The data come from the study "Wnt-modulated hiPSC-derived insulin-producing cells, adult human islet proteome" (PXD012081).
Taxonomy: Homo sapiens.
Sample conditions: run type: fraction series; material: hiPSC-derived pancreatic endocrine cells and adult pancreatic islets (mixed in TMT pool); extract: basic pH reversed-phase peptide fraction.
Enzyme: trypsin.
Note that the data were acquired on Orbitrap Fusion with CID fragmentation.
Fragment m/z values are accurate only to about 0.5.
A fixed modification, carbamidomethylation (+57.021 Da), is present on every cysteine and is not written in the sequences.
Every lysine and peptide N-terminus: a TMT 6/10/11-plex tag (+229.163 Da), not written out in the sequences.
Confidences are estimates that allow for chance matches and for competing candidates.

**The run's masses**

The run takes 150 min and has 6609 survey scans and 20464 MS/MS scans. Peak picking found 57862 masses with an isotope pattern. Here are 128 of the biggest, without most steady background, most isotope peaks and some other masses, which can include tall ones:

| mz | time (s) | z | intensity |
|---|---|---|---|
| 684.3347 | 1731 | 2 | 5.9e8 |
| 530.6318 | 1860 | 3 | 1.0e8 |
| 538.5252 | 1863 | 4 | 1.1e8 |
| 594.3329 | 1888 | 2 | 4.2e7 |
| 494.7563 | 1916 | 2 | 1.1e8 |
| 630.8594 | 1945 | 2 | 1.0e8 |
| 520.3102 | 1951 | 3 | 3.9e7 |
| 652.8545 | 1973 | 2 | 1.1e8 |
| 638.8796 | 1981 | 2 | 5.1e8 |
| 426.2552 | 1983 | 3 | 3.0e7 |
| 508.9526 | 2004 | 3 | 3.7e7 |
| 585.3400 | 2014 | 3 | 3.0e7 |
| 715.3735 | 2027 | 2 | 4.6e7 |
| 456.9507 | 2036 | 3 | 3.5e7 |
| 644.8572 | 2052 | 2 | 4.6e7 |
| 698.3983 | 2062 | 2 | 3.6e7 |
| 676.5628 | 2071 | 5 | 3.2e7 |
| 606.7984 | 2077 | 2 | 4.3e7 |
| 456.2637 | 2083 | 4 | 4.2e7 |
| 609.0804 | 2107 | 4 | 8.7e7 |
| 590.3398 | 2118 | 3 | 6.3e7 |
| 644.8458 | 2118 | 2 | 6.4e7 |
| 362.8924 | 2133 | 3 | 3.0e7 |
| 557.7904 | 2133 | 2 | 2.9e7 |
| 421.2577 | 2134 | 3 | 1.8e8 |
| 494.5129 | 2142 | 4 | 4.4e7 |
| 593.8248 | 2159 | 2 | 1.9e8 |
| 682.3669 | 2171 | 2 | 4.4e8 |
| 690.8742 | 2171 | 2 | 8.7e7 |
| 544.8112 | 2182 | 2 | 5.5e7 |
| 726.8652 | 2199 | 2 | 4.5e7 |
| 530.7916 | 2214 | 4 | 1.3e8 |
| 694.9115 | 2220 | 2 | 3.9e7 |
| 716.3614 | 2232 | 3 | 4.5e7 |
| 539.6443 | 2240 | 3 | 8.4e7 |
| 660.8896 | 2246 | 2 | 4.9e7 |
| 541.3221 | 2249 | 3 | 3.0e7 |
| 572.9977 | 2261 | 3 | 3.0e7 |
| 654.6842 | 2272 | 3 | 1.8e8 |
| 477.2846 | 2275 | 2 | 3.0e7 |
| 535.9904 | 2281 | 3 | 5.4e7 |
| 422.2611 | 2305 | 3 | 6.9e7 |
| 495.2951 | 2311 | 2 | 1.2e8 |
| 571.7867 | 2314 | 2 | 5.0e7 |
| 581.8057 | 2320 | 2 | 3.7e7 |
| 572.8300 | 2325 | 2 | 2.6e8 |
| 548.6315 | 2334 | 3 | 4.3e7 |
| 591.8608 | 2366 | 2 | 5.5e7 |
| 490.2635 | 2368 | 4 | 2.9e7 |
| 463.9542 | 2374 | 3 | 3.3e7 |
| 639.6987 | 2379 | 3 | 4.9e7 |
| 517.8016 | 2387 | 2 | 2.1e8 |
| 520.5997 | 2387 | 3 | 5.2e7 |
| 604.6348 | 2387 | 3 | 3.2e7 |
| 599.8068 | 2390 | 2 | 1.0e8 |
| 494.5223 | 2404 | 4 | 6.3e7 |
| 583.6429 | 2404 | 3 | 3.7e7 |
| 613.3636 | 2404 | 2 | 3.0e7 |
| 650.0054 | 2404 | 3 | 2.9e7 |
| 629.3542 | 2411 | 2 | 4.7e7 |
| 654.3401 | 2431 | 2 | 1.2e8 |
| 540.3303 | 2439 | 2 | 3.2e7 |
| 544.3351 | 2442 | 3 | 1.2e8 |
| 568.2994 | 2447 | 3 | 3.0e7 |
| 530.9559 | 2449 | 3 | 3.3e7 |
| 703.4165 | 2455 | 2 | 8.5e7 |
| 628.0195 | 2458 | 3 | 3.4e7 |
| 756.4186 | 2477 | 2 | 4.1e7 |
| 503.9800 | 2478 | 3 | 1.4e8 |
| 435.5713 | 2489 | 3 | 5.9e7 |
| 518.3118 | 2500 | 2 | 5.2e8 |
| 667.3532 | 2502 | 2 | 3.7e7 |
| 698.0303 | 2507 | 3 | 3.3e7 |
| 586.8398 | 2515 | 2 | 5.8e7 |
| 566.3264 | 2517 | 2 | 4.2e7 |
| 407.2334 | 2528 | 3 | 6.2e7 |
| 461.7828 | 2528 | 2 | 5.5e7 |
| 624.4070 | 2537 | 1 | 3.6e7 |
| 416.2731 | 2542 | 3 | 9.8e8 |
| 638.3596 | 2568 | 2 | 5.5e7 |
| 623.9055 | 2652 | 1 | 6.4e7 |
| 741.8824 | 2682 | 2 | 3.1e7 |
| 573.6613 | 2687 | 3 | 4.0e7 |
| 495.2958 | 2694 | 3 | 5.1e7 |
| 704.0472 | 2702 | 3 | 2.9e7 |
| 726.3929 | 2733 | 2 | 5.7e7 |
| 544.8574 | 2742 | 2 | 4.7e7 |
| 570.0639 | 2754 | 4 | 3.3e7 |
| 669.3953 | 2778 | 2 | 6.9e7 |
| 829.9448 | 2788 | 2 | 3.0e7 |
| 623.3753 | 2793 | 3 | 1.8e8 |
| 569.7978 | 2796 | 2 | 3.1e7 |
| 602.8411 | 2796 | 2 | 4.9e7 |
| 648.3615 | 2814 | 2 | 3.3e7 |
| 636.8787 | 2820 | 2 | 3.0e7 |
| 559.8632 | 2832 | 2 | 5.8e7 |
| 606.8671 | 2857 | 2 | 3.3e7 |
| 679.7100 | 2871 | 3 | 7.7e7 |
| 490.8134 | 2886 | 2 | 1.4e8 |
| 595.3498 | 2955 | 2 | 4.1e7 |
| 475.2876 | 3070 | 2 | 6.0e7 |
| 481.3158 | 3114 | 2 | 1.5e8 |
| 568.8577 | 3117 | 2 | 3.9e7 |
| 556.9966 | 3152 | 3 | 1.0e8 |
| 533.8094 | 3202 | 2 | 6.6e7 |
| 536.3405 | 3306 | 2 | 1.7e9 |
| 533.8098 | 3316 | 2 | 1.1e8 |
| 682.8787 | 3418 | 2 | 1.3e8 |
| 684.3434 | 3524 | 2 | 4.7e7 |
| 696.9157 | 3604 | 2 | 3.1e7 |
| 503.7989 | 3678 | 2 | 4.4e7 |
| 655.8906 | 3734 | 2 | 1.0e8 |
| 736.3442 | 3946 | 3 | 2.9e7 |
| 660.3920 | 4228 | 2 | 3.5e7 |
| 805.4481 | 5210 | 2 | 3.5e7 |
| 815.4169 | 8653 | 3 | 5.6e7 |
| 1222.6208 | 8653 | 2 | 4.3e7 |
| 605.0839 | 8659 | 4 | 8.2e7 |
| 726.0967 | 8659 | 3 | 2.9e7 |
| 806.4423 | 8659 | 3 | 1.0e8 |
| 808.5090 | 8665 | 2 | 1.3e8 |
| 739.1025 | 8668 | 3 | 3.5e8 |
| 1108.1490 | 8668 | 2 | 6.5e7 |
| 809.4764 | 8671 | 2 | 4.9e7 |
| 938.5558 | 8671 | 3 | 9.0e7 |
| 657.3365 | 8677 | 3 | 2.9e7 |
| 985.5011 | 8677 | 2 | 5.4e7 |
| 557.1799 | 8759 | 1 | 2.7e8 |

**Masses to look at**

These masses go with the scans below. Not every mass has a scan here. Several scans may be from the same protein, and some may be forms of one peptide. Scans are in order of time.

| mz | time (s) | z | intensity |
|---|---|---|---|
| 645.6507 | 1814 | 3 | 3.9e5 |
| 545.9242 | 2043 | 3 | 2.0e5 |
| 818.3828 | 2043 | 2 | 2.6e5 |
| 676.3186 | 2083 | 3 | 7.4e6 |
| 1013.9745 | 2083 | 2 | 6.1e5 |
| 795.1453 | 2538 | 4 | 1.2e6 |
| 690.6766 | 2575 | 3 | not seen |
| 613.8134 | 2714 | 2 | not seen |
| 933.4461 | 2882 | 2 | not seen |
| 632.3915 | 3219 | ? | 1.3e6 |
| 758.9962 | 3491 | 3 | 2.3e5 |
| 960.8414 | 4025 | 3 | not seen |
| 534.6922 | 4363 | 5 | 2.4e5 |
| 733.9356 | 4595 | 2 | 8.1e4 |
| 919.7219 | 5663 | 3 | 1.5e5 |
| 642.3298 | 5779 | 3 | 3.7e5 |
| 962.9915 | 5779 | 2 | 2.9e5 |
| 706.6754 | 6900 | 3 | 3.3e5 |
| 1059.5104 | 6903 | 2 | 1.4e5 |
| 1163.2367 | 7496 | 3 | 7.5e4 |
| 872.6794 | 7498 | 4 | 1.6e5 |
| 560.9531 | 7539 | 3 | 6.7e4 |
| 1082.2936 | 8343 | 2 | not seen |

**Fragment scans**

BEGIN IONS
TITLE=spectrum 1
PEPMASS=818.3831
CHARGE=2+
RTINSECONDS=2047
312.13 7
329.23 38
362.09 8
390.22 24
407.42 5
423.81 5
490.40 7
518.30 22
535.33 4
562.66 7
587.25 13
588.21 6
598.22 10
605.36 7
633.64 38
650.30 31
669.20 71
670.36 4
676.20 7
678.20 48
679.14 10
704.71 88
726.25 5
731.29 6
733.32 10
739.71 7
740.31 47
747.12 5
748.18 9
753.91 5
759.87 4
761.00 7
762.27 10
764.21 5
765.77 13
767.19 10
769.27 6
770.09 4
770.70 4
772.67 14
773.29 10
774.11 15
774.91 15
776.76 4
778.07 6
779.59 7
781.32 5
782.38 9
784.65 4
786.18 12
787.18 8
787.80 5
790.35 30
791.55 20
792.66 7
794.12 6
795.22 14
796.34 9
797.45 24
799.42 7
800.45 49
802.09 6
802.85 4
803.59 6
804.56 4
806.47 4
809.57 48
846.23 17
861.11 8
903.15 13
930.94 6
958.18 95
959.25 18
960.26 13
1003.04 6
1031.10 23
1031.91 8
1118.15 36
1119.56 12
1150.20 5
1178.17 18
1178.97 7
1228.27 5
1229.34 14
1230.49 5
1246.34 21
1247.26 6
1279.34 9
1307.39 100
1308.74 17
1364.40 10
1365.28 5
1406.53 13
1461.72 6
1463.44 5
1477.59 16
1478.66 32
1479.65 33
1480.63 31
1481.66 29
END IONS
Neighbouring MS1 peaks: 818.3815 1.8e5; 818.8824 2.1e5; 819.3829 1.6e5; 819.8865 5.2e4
Annotated peaks:
ion	m/z
y3-17	312.13
y3	329.23
a1	362.09
b1	390.22
b2	518.30
y5-18	587.25
a3	650.30
y6	676.20
b3	678.20
b3 13C	679.14
y7	733.32
a4	747.12
y8-17	773.29
y8	790.35
p-18(2+)	809.57
b5	846.23
y9	861.11
b6	903.15
y10	958.18
y10 13C	959.25
b8	1031.10
b8 13C	1031.91
y11	1118.15
b9	1178.17
y12-18	1228.27
y12-17	1229.34
y12-17 13C	1230.49
y12	1246.34
y12 13C	1247.26
b10	1307.39
b11	1364.40
b11 13C	1365.28
Likeliest peptide: CQCPAGGAFEGPR
Estimated probability: 99%
Source protein: Cadherin EGF LAG seven-pass G-type receptor 3 (CELSR3, Q9NYQ7)

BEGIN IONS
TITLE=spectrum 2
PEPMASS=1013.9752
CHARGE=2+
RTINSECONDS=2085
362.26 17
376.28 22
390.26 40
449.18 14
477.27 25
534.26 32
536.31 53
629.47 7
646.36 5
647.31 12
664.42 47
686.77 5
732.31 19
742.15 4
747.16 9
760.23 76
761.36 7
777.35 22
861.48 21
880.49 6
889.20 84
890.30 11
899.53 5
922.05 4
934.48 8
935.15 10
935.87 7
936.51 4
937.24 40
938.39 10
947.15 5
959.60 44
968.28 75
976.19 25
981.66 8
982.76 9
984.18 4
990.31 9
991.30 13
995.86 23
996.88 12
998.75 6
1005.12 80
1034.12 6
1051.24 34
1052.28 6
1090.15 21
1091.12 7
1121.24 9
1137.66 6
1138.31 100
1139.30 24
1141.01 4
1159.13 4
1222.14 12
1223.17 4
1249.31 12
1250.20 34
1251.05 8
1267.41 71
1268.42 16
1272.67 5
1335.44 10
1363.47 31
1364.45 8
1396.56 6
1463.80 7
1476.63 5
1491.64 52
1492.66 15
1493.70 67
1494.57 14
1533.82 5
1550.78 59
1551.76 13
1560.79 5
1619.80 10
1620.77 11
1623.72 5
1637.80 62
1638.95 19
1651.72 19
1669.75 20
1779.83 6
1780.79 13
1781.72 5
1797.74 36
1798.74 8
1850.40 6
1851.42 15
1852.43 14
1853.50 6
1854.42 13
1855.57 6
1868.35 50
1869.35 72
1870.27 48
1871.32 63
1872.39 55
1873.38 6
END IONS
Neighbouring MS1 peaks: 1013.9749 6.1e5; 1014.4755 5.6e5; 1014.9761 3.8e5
Annotated peaks:
ion	m/z
a1	362.26
y1	376.28
b1	390.26
a2	449.18
b2	477.27
b3	534.26
y2	536.31
y3-18	646.36
y3-17	647.31
y3	664.42
a5	732.31
b5-18	742.15
y10(2+)	747.16
b5	760.23
b5 13C	761.36
y4	777.35
b6	889.20
b6 13C	890.30
y5	937.24
y5 13C	938.39
b7	976.19
p-18(2+)	1005.12
y6	1051.24
y6 13C	1052.28
y7	1138.31
y7 13C	1139.30
b9	1250.20
b9 13C	1251.05
y8	1267.41
y8 13C	1268.42
b10	1363.47
b10 13C	1364.45
y9	1396.56
y10-17	1476.63
b11	1491.64
b11 13C	1492.66
y10	1493.70
y10 13C	1494.57
y11	1550.78
y11 13C	1551.76
a12	1623.72
y12	1637.80
y12 13C	1638.95
b12	1651.72
Likeliest peptide: CSGPEESNCLQCK
Estimated probability: 99%
Source protein: Protein disulfide isomerase CRELD1 (CRELD1, Q96HD1)

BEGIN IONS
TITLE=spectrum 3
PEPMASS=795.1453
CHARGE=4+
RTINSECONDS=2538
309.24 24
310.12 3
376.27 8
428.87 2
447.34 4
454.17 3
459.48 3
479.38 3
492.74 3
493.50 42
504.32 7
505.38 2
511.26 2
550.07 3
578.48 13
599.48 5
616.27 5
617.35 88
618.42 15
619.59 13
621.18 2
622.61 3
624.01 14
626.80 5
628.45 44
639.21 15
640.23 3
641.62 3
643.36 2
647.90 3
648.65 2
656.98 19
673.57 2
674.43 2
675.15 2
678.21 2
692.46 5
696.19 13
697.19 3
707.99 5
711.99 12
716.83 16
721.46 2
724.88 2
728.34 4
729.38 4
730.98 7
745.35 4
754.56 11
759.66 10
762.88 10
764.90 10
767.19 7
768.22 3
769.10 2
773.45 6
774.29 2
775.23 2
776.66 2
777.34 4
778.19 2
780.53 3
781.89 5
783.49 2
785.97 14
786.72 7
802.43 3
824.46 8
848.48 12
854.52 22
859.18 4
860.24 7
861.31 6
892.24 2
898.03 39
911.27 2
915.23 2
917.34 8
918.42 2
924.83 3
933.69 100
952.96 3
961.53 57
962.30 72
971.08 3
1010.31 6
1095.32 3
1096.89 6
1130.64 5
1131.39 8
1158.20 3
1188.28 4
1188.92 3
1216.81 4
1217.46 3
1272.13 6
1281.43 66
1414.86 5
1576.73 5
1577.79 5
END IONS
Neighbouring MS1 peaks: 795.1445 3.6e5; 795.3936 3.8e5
Annotated peaks:
ion	m/z
y4(2+)	309.24
y1	376.27
y2	447.34
b8(2+)	493.50
y3	504.32
y3 13C	505.38
b10(2+)	578.48
y4	617.35
y4 13C	618.42
y11(2+)	628.45
b5	643.36
y12(2+)	656.98
b13(2+)	711.99
y5	745.35
y6	802.43
b16(2+)	824.46
b17(2+)	898.03
y7	917.34
y7 13C	918.42
b18(2+)	933.69
b19(2+)	962.30
b23(2+)	1131.39
b26(2+)	1281.43
Likeliest peptide: GAP(+15.99)GDRGEP(+15.99)GPP(+15.99)GPAGFAGPP(+15.99)GADGQP(+15.99)GAK
Estimated probability: 70%
Source protein: Collagen alpha-1(I) chain (COL1A1, P02452), if the peptide is right

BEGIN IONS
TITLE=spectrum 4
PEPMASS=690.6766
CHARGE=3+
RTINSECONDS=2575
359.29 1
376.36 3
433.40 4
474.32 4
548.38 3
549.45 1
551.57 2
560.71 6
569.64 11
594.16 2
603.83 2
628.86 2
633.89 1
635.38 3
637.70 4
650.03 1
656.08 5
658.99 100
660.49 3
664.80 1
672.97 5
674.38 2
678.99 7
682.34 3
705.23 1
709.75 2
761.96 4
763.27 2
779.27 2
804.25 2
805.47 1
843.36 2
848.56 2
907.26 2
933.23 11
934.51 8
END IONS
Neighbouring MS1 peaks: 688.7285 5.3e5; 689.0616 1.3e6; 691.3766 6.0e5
Annotated peaks:
ion	m/z
y1	376.36
y2	433.40
y3	548.38
y3 13C	549.45
y10(2+)	569.64
y4	635.38
b13(2+)	761.96
b5	804.25
b6	933.23
Likeliest peptide: MNESLEPSSSSGSN(+0.98)GK
Estimated probability: 98%
Source protein: Ras-related protein Rab-3D (RAB3D, O95716)

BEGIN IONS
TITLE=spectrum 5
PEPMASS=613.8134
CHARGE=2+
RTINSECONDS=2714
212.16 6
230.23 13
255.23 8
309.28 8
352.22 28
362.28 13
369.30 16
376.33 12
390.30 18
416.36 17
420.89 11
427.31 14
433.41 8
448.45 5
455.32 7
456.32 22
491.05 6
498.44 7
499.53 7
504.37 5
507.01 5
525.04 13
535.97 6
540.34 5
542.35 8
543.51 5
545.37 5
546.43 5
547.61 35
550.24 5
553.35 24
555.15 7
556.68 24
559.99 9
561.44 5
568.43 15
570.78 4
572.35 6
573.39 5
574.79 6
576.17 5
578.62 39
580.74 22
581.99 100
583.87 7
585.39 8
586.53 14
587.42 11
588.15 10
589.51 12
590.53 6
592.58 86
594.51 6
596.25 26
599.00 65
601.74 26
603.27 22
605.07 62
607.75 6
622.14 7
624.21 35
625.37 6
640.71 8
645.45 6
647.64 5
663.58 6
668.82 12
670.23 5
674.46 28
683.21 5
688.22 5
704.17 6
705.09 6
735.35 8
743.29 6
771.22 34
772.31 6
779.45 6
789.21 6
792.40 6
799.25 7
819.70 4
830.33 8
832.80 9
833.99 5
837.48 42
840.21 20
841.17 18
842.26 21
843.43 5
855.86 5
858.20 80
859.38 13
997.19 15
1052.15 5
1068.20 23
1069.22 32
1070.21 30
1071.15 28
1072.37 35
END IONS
Annotated peaks:
ion	m/z
y2-17	255.23
y3-17	352.22
a1	362.28
y3	369.30
b1	390.30
y4	456.32
b2	553.35
y5-18	585.39
a3	596.25
y5	603.27
p-18(2+)	605.07
b3	624.21
b3 13C	625.37
y6	674.46
b4	771.22
b4 13C	772.31
y7	837.48
b5	858.20
b5 13C	859.38
Likeliest peptide: CYAFSPPR
Estimated probability: 99%
Source protein: Diacylglycerol lipase-beta (DAGLB, Q8NCG7)

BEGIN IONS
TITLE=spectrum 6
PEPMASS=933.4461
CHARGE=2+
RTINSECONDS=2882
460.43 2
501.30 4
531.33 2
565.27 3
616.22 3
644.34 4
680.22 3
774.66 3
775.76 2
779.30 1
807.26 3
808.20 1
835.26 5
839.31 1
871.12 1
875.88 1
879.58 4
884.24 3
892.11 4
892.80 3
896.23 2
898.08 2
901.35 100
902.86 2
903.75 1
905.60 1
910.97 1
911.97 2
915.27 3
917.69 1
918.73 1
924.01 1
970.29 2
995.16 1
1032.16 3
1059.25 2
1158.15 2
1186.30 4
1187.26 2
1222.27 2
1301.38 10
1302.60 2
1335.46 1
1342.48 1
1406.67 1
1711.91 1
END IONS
Annotated peaks:
ion	m/z
y5	565.27
a4	616.22
b4	644.34
y6	680.22
b5	807.26
b5 13C	808.20
y8	896.23
b6	970.29
y9	1059.25
b8	1186.30
b8 13C	1187.26
y10	1222.27
b9	1301.38
Likeliest peptide: TEALYYTDDTAM(+15.99)AR
Estimated probability: 99%
Source protein: ADP-ribosylhydrolase ARH3 (ADPRS, Q9NX46)

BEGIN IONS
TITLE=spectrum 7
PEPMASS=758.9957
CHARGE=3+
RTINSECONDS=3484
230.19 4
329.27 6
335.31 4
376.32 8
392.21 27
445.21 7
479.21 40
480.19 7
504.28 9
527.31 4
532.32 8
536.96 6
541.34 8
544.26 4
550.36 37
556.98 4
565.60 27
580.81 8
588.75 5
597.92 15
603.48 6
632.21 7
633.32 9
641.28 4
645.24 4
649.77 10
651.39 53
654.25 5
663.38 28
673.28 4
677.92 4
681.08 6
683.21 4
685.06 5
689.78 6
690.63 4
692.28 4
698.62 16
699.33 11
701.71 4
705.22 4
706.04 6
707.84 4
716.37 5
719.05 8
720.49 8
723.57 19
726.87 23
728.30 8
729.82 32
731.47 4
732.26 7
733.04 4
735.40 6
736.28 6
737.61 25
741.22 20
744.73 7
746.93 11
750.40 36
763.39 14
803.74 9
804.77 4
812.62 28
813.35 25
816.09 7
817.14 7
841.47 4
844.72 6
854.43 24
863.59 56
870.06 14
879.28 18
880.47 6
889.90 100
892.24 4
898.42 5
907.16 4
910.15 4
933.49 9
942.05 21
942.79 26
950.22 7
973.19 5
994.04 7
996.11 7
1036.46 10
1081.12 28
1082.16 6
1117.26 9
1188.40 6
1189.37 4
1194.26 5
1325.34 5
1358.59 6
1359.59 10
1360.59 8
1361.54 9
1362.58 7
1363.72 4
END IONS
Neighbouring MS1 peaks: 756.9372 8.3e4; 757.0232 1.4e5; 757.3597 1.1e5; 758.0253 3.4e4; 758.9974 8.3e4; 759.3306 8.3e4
Annotated peaks:
ion	m/z
y2	335.31
y3	392.21
y4	479.21
y4 13C	480.19
y5-18	532.32
y5	550.36
y11(2+)	597.92
y6-18	633.32
y12(2+)	641.28
y6	651.39
b9(2+)	663.38
b10(2+) or y13(2+)	698.62
y7	750.40
b11(2+)	763.39
b12(2+) or y15-18(2+)	813.35
b13-18(2+)	854.43
b13(2+)	863.59
b14-18(2+)	889.90
b15-18(2+) or y9-17	933.49
b15(2+)	942.79
Likeliest peptide: QCNSCDSPFAEVTASGCR
Estimated probability: 99%
Source protein: Cadherin EGF LAG seven-pass G-type receptor 3 (CELSR3, Q9NYQ7)

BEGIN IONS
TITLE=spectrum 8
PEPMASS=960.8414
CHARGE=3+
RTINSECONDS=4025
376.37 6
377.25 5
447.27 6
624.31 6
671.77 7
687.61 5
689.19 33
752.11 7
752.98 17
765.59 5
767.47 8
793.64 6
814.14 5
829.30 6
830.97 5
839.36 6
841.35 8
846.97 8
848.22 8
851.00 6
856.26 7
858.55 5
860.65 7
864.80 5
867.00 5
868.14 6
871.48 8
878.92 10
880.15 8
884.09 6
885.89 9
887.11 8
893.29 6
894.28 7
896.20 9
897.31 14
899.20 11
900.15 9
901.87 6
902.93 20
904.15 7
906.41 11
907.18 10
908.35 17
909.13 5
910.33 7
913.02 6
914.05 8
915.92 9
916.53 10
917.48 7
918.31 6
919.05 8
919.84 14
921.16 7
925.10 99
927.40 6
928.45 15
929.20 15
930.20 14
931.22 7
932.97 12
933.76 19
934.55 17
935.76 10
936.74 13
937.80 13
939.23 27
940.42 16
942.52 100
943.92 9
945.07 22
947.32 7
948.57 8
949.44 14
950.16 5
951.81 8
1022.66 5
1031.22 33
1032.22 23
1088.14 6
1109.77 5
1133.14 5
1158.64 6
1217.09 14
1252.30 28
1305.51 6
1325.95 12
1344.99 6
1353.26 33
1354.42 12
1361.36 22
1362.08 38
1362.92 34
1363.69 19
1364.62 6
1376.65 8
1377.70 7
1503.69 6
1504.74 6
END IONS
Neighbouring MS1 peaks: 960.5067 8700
Annotated peaks:
ion	m/z
y4	376.37
y5	447.27
y10(2+)	624.31
y11(2+)	689.19
b6	916.53
b6 13C	917.48
y13(2+)	925.10
b7	1031.22
b7 13C	1032.22
b15(2+)	1217.09
y19(2+)	1252.30
b19(2+)	1353.26
y11	1376.65
y11 13C	1377.70
b9	1503.69
b9 13C	1504.74
Likeliest peptide: FSTYTSDKDENKLSEASGGR as its M+1 isotope
Estimated probability: 70%
Source protein: Zinc finger CCCH domain-containing protein 15 (ZC3H15, Q8WU90), if the peptide is right

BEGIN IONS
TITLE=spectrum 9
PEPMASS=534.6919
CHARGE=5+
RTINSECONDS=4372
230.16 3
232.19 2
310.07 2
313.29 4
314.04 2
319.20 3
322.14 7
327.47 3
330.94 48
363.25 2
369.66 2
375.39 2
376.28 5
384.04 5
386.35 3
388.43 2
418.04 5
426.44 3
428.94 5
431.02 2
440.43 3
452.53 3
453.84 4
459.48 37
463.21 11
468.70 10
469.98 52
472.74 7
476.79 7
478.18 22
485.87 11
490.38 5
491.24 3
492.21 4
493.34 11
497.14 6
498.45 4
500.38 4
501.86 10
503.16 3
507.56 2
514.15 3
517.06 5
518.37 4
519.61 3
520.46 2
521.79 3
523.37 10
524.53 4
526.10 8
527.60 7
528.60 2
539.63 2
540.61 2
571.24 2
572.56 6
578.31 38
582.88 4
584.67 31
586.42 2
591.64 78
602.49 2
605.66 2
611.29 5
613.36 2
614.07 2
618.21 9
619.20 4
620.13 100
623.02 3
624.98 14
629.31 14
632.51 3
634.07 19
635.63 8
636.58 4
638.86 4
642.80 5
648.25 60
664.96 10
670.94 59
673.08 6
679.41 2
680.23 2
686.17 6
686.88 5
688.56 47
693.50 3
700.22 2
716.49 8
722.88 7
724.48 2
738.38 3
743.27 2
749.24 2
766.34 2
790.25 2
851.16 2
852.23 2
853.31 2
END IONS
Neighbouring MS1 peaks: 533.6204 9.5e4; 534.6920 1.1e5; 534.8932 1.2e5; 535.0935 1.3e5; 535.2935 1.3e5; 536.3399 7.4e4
Annotated peaks:
ion	m/z
y3(2+)	330.94
b1	386.35
y9(3+)	459.48
y5(2+)	469.98
b10(3+)	478.18
b11(3+)	501.86
b13(3+)	578.31
b8(2+)	591.64
y8(2+)	620.13
b9(2+)	648.25
b15(3+)	670.94
y9(2+)	688.56
b10(2+)	716.49
Likeliest peptide: RAPVIWDNIHANDYDQKR
Estimated probability: 95%
Source protein: Protein O-GlcNAcase (OGA, O60502)

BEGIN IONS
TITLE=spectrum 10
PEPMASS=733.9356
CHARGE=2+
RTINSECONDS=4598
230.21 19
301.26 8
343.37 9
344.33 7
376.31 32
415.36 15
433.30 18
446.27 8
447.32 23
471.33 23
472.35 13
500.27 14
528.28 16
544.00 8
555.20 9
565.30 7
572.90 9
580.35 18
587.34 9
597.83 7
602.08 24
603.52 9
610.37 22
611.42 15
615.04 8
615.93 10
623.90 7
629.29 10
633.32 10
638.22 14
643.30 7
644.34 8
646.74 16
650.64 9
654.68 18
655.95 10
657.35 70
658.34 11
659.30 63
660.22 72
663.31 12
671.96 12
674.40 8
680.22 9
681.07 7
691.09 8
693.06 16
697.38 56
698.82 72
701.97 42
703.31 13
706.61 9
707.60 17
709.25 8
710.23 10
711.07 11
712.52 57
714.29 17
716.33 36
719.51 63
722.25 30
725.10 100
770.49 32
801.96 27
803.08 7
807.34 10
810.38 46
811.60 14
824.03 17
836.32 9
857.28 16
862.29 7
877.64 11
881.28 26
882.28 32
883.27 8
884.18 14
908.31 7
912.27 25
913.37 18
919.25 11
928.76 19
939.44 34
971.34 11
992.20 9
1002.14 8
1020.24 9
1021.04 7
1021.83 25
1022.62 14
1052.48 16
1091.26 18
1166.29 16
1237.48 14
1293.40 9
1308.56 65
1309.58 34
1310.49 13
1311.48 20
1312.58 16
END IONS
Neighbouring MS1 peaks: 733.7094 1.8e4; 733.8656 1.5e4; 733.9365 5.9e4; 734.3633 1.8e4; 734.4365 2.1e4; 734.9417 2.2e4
Annotated peaks:
ion	m/z
b1	301.26
y1	376.31
b2	415.36
y2	447.32
a3	500.27
b3	528.28
y3	610.37
b4	657.35
b4 13C	658.34
y4	697.38
p-18(2+)	725.10
b5	770.49
y5	810.38
y6	939.44
y7	1052.48
Likeliest peptide: ANLEISYAK
Estimated probability: 99%
Source protein: Nostrin (NOSTRIN, Q8IVI9)

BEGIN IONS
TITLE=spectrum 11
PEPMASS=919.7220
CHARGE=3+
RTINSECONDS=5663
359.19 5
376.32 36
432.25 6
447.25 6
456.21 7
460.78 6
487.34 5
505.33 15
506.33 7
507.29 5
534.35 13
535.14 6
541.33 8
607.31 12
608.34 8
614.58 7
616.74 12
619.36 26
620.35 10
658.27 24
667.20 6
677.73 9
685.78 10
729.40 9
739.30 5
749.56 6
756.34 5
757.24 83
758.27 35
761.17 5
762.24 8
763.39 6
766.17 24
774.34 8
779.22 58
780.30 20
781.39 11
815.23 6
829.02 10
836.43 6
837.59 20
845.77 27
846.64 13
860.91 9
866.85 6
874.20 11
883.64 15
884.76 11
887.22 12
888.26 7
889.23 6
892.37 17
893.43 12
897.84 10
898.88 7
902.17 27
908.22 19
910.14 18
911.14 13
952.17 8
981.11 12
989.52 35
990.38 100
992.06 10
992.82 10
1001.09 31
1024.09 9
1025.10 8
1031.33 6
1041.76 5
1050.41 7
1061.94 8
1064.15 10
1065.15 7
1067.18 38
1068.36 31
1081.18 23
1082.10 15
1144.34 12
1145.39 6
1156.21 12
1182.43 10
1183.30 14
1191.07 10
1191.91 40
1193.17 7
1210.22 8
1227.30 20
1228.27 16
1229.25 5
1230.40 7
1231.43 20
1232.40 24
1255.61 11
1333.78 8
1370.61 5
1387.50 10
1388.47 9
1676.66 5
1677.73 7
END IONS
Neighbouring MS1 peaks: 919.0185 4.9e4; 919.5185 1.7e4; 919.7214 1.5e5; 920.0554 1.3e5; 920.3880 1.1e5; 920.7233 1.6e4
Annotated peaks:
ion	m/z
y1-17	359.19
y1	376.32
b2	432.25
y2	505.33
b7(2+)	534.35
y7(2+)	541.33
y3	619.36
y3 13C	620.35
b4	658.27
y9(2+)	685.78
b5-18	739.30
b5	757.24
b5 13C	758.27
y4-18	761.17
y4-17	762.24
y10(2+)	766.17
b10(2+)	774.34
y4	779.22
y4 13C	780.30
y11(2+)	845.77
a6 or y5-18	892.37
y5	910.14
y5 13C	911.14
b14(2+)	990.38
y13(2+)	1001.09
y6	1024.09
y6 13C	1025.10
b7	1067.18
b7 13C	1068.36
y7	1081.18
y7 13C	1082.10
b17-18(2+)	1182.43
b17(2+)	1191.91
b8	1227.30
b8 13C	1228.27
y9	1370.61
b9	1387.50
b9 13C	1388.47
b11	1676.66
Likeliest peptide: DSPEVYFCCCEGNMCNEK
Estimated probability: 99%
Source protein: Activin receptor type-2A (ACVR2A, P27037)

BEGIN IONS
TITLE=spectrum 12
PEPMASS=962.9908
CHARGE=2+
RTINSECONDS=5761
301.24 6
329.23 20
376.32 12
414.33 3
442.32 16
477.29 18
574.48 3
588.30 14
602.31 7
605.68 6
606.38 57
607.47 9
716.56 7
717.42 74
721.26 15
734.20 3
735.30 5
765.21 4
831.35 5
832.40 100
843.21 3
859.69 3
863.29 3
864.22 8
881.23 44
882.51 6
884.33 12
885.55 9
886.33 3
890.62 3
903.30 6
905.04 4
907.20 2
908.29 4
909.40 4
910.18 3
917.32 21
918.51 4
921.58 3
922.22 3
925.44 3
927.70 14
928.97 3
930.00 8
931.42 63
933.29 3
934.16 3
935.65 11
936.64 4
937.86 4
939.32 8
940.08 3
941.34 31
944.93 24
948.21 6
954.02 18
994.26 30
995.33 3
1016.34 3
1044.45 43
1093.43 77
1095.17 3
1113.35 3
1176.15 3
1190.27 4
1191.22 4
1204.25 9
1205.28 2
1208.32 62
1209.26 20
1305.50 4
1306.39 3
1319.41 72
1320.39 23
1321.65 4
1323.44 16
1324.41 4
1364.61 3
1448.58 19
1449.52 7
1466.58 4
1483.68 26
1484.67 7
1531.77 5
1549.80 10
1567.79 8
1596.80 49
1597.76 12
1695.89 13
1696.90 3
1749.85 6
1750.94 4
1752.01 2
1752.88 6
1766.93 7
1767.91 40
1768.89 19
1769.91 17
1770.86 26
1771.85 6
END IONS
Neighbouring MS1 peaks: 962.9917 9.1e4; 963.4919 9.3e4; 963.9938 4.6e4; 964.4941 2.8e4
Annotated peaks:
ion	m/z
a1	301.24
b1	329.23
y1	376.32
a2	414.33
b2	442.32
y2	477.29
y3-18	588.30
b3	602.31
y3	606.38
y3 13C	607.47
b4	717.42
y4	721.26
b5	832.40
y5-18	863.29
y5	881.23
b6	931.42
p-18(2+)	954.02
y6	994.26
y6 13C	995.33
b7	1044.45
y7	1093.43
y8	1208.32
y8 13C	1209.26
y9-18	1305.50
y9-18 13C	1306.39
b9	1319.41
b9 13C	1320.39
y9	1323.44
y9 13C	1324.41
b10	1448.58
b10 13C	1449.52
y10-17	1466.58
y10	1483.68
y10 13C	1484.67
b11-18	1531.77
b11	1549.80
y11	1596.80
y11 13C	1597.76
Likeliest peptide: VLCDDVICDETK
Estimated probability: 99%
Source protein: Collagen alpha-1(I) chain (COL1A1, P02452)

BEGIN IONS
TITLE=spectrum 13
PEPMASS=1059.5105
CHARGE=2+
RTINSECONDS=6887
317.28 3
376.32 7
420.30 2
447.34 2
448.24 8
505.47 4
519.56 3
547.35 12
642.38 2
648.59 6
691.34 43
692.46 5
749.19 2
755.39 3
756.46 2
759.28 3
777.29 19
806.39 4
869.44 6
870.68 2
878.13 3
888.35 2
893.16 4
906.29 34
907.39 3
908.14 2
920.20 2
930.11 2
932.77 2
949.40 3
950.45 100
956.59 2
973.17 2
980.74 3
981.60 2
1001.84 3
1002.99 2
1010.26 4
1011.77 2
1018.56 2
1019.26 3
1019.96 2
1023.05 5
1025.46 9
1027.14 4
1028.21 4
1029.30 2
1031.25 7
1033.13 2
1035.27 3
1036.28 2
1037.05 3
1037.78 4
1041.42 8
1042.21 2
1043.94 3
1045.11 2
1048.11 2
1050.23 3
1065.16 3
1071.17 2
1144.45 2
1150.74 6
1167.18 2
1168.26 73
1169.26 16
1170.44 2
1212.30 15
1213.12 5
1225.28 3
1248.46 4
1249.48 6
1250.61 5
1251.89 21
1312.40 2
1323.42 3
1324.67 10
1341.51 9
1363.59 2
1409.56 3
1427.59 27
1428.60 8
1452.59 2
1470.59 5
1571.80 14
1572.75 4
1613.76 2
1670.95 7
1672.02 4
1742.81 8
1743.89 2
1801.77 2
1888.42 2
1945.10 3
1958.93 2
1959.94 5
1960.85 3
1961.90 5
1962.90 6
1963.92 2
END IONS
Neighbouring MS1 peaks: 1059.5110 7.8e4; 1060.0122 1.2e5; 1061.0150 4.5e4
Annotated peaks:
ion	m/z
b1	317.28
y1	376.32
a2	420.30
b2	448.24
y2	505.47
b3	547.35
y3	691.34
y3 13C	692.46
b5-18	759.28
b5	777.29
y4	806.39
b6	906.29
b6 13C	907.39
y6	950.45
a7	1025.46
b8	1168.26
b8 13C	1169.26
y8	1212.30
y8 13C	1213.12
y9-17	1324.67
y9	1341.51
b11-18	1409.56
b11	1427.59
b11 13C	1428.60
y10-18	1452.59
y10	1470.59
y11	1571.80
y11 13C	1572.75
b12	1613.76
b13	1742.81
b13 13C	1743.89
y13	1801.77
Likeliest peptide: SMVTEEFN(+0.98)GSDWEK
Estimated probability: 99%
Source protein: Centromere protein V (CENPV, Q7Z7K6)

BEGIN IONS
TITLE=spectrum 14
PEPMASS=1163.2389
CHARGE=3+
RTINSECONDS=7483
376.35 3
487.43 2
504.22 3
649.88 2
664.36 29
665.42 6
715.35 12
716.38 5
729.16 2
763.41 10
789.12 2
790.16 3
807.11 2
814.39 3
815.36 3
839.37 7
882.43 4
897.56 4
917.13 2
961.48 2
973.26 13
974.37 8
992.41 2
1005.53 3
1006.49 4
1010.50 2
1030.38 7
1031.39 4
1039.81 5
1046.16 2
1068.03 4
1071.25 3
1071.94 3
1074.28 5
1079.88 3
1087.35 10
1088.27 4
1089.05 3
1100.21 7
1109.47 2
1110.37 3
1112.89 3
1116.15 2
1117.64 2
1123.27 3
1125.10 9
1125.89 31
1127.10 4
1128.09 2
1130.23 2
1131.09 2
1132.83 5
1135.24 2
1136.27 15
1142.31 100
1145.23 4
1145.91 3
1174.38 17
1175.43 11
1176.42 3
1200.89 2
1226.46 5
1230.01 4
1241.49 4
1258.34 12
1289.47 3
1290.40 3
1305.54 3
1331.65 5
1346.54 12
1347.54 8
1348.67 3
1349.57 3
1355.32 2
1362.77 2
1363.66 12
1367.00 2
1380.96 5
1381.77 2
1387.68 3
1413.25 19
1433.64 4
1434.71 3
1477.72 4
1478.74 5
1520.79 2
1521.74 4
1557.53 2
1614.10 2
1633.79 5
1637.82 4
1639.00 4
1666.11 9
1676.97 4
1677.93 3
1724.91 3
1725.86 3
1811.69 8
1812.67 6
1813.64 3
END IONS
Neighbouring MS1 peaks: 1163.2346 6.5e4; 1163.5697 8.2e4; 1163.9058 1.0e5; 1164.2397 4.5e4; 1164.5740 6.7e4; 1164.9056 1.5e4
Annotated peaks:
ion	m/z
y2	504.22
y3	664.36
y3 13C	665.42
b4	715.35
b4 13C	716.38
y4	763.41
b5	814.39
b15(2+)	882.43
b6	961.48
y6	973.26
y6 13C	974.37
y7	1030.38
y7 13C	1031.39
y8	1087.35
y8 13C	1088.27
y9	1174.38
y9 13C	1175.43
b21(2+)	1200.89
b23(2+)	1258.34
y10	1289.47
y10 13C	1290.40
b9	1305.54
y11	1346.54
y11 13C	1347.54
b11	1433.64
b11 13C	1434.71
y12	1477.72
y12 13C	1478.74
b12	1520.79
y15	1811.69
y15 13C	1812.67
Likeliest peptide: RITDVM(+15.99)ICAGASGVSSCMGDSGGPLVCQK
Estimated probability: 99%
Source protein: Chymotrypsinogen B2 (CTRB2, Q6GPI1) (or a close relative)

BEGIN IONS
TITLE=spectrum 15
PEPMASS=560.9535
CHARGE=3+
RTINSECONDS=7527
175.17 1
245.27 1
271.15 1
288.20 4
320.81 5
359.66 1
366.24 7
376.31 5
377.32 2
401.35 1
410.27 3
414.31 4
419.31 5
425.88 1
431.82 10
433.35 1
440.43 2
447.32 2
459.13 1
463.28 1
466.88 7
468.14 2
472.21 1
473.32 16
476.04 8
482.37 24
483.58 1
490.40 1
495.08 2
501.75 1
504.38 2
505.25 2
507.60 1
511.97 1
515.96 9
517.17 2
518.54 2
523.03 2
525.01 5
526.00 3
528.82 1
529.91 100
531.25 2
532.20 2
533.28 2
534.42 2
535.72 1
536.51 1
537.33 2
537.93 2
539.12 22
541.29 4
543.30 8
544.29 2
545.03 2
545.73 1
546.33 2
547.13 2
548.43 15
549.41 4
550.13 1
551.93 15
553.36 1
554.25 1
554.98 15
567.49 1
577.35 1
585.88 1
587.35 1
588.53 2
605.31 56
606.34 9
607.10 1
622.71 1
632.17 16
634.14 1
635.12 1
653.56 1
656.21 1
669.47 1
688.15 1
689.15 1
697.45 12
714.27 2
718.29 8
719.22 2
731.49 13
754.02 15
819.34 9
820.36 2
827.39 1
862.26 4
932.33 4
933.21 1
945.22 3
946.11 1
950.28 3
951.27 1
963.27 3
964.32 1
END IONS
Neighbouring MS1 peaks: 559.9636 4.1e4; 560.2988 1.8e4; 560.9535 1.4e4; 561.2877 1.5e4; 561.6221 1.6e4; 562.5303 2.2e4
Annotated peaks:
ion	m/z
y2	288.20
y7(2+)	410.27
y3	419.31
b7(2+)	431.82
b8-18(2+)	473.32
y8(2+)	476.04
b8(2+)	482.37
b9-18(2+)	529.91
y4-17	531.25
b9(2+)	539.12
y4	548.43
y4 13C	549.41
p-18(3+)	554.98
y5	605.31
y5 13C	606.34
b5 or b11(2+)	632.17
b12(2+)	697.45
y6	718.29
y6 13C	719.22
b6	731.49
b13(2+)	754.02
y7	819.34
y7 13C	820.36
b7	862.26
b8	963.27
b8 13C	964.32
Likeliest peptide: AGGGCVMTIGEMLR
Estimated probability: 99%
Source protein: Pre-mRNA-splicing factor 38B (PRPF38B, Q5VTL8)

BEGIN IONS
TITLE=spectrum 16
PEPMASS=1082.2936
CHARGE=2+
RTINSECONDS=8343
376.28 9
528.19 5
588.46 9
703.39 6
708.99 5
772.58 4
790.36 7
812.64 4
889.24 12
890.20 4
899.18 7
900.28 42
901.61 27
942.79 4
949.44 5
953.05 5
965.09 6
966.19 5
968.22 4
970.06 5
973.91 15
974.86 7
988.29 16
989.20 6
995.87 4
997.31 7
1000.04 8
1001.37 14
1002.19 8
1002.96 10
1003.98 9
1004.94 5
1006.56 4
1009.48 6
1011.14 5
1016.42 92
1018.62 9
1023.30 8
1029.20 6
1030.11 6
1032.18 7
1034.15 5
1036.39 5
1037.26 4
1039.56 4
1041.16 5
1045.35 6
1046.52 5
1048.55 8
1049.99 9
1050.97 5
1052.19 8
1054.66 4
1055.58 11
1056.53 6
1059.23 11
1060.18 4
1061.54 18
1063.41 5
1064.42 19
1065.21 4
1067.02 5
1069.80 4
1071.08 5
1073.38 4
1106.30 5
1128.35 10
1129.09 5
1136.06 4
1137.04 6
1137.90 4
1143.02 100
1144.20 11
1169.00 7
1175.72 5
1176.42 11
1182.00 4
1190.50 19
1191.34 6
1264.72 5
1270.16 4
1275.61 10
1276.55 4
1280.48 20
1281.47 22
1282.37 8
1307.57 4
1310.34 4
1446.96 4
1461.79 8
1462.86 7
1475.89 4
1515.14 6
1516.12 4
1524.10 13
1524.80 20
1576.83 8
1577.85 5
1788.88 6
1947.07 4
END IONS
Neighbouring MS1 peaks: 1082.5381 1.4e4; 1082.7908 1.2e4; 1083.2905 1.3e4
Annotated peaks: no ion series assigned
Likeliest peptide: unidentified

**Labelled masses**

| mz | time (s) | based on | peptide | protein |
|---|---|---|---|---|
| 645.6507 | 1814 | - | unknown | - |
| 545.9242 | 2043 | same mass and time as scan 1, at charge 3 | CQCPAGGAFEGPR | CELSR3 |
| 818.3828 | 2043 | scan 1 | CQCPAGGAFEGPR | CELSR3 |
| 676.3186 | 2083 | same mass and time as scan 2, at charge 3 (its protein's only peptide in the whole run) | CSGPEESNCLQCK | CRELD1 (rests on one peptide) |
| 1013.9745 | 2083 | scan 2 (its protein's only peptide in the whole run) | CSGPEESNCLQCK | CRELD1 (rests on one peptide) |
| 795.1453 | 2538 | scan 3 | GAP(+15.99)GDRGEP(+15.99)GPP(+15.99)GPAGFAGPP(+15.99)GADGQP(+15.99)GAK (uncertain) | COL1A1, if the peptide is right |
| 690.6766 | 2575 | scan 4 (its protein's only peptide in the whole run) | MNESLEPSSSSGSN(+0.98)GK | RAB3D (rests on one peptide) |
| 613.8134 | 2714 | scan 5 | CYAFSPPR | DAGLB |
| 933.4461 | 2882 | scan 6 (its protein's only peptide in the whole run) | TEALYYTDDTAM(+15.99)AR | ADPRS (rests on one peptide) |
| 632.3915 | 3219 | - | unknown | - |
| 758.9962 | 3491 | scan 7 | QCNSCDSPFAEVTASGCR | CELSR3 |
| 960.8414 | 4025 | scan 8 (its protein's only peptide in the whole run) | FSTYTSDKDENKLSEASGGR as its M+1 isotope (uncertain) | ZC3H15, if the peptide is right (rests on one peptide) |
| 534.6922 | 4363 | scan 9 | RAPVIWDNIHANDYDQKR | OGA |
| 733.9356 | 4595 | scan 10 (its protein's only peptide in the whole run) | ANLEISYAK | NOSTRIN (rests on one peptide) |
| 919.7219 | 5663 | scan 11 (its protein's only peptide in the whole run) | DSPEVYFCCCEGNMCNEK | ACVR2A (rests on one peptide) |
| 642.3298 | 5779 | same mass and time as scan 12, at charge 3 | VLCDDVICDETK | COL1A1 |
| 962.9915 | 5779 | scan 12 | VLCDDVICDETK | COL1A1 |
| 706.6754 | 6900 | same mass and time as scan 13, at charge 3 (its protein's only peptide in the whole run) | SMVTEEFN(+0.98)GSDWEK | CENPV (rests on one peptide) |
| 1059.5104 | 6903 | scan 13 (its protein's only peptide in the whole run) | SMVTEEFN(+0.98)GSDWEK | CENPV (rests on one peptide) |
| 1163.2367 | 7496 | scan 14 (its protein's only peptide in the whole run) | RITDVM(+15.99)ICAGASGVSSCMGDSGGPLVCQK | CTRB2 (or a close relative) (rests on one peptide) |
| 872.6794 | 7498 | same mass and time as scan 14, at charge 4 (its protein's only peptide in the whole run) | RITDVM(+15.99)ICAGASGVSSCMGDSGGPLVCQK | CTRB2 (or a close relative) (rests on one peptide) |
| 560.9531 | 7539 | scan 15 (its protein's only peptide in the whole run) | AGGGCVMTIGEMLR | PRPF38B (rests on one peptide) |
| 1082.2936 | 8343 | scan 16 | unknown | - |

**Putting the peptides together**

- Scans 1 and 7: 2 peptides of Cadherin EGF LAG seven-pass G-type receptor 3 (CELSR3, Q9NYQ7). These scans cover residues 1500-1512 and 2106-2123 of its 3312 residues.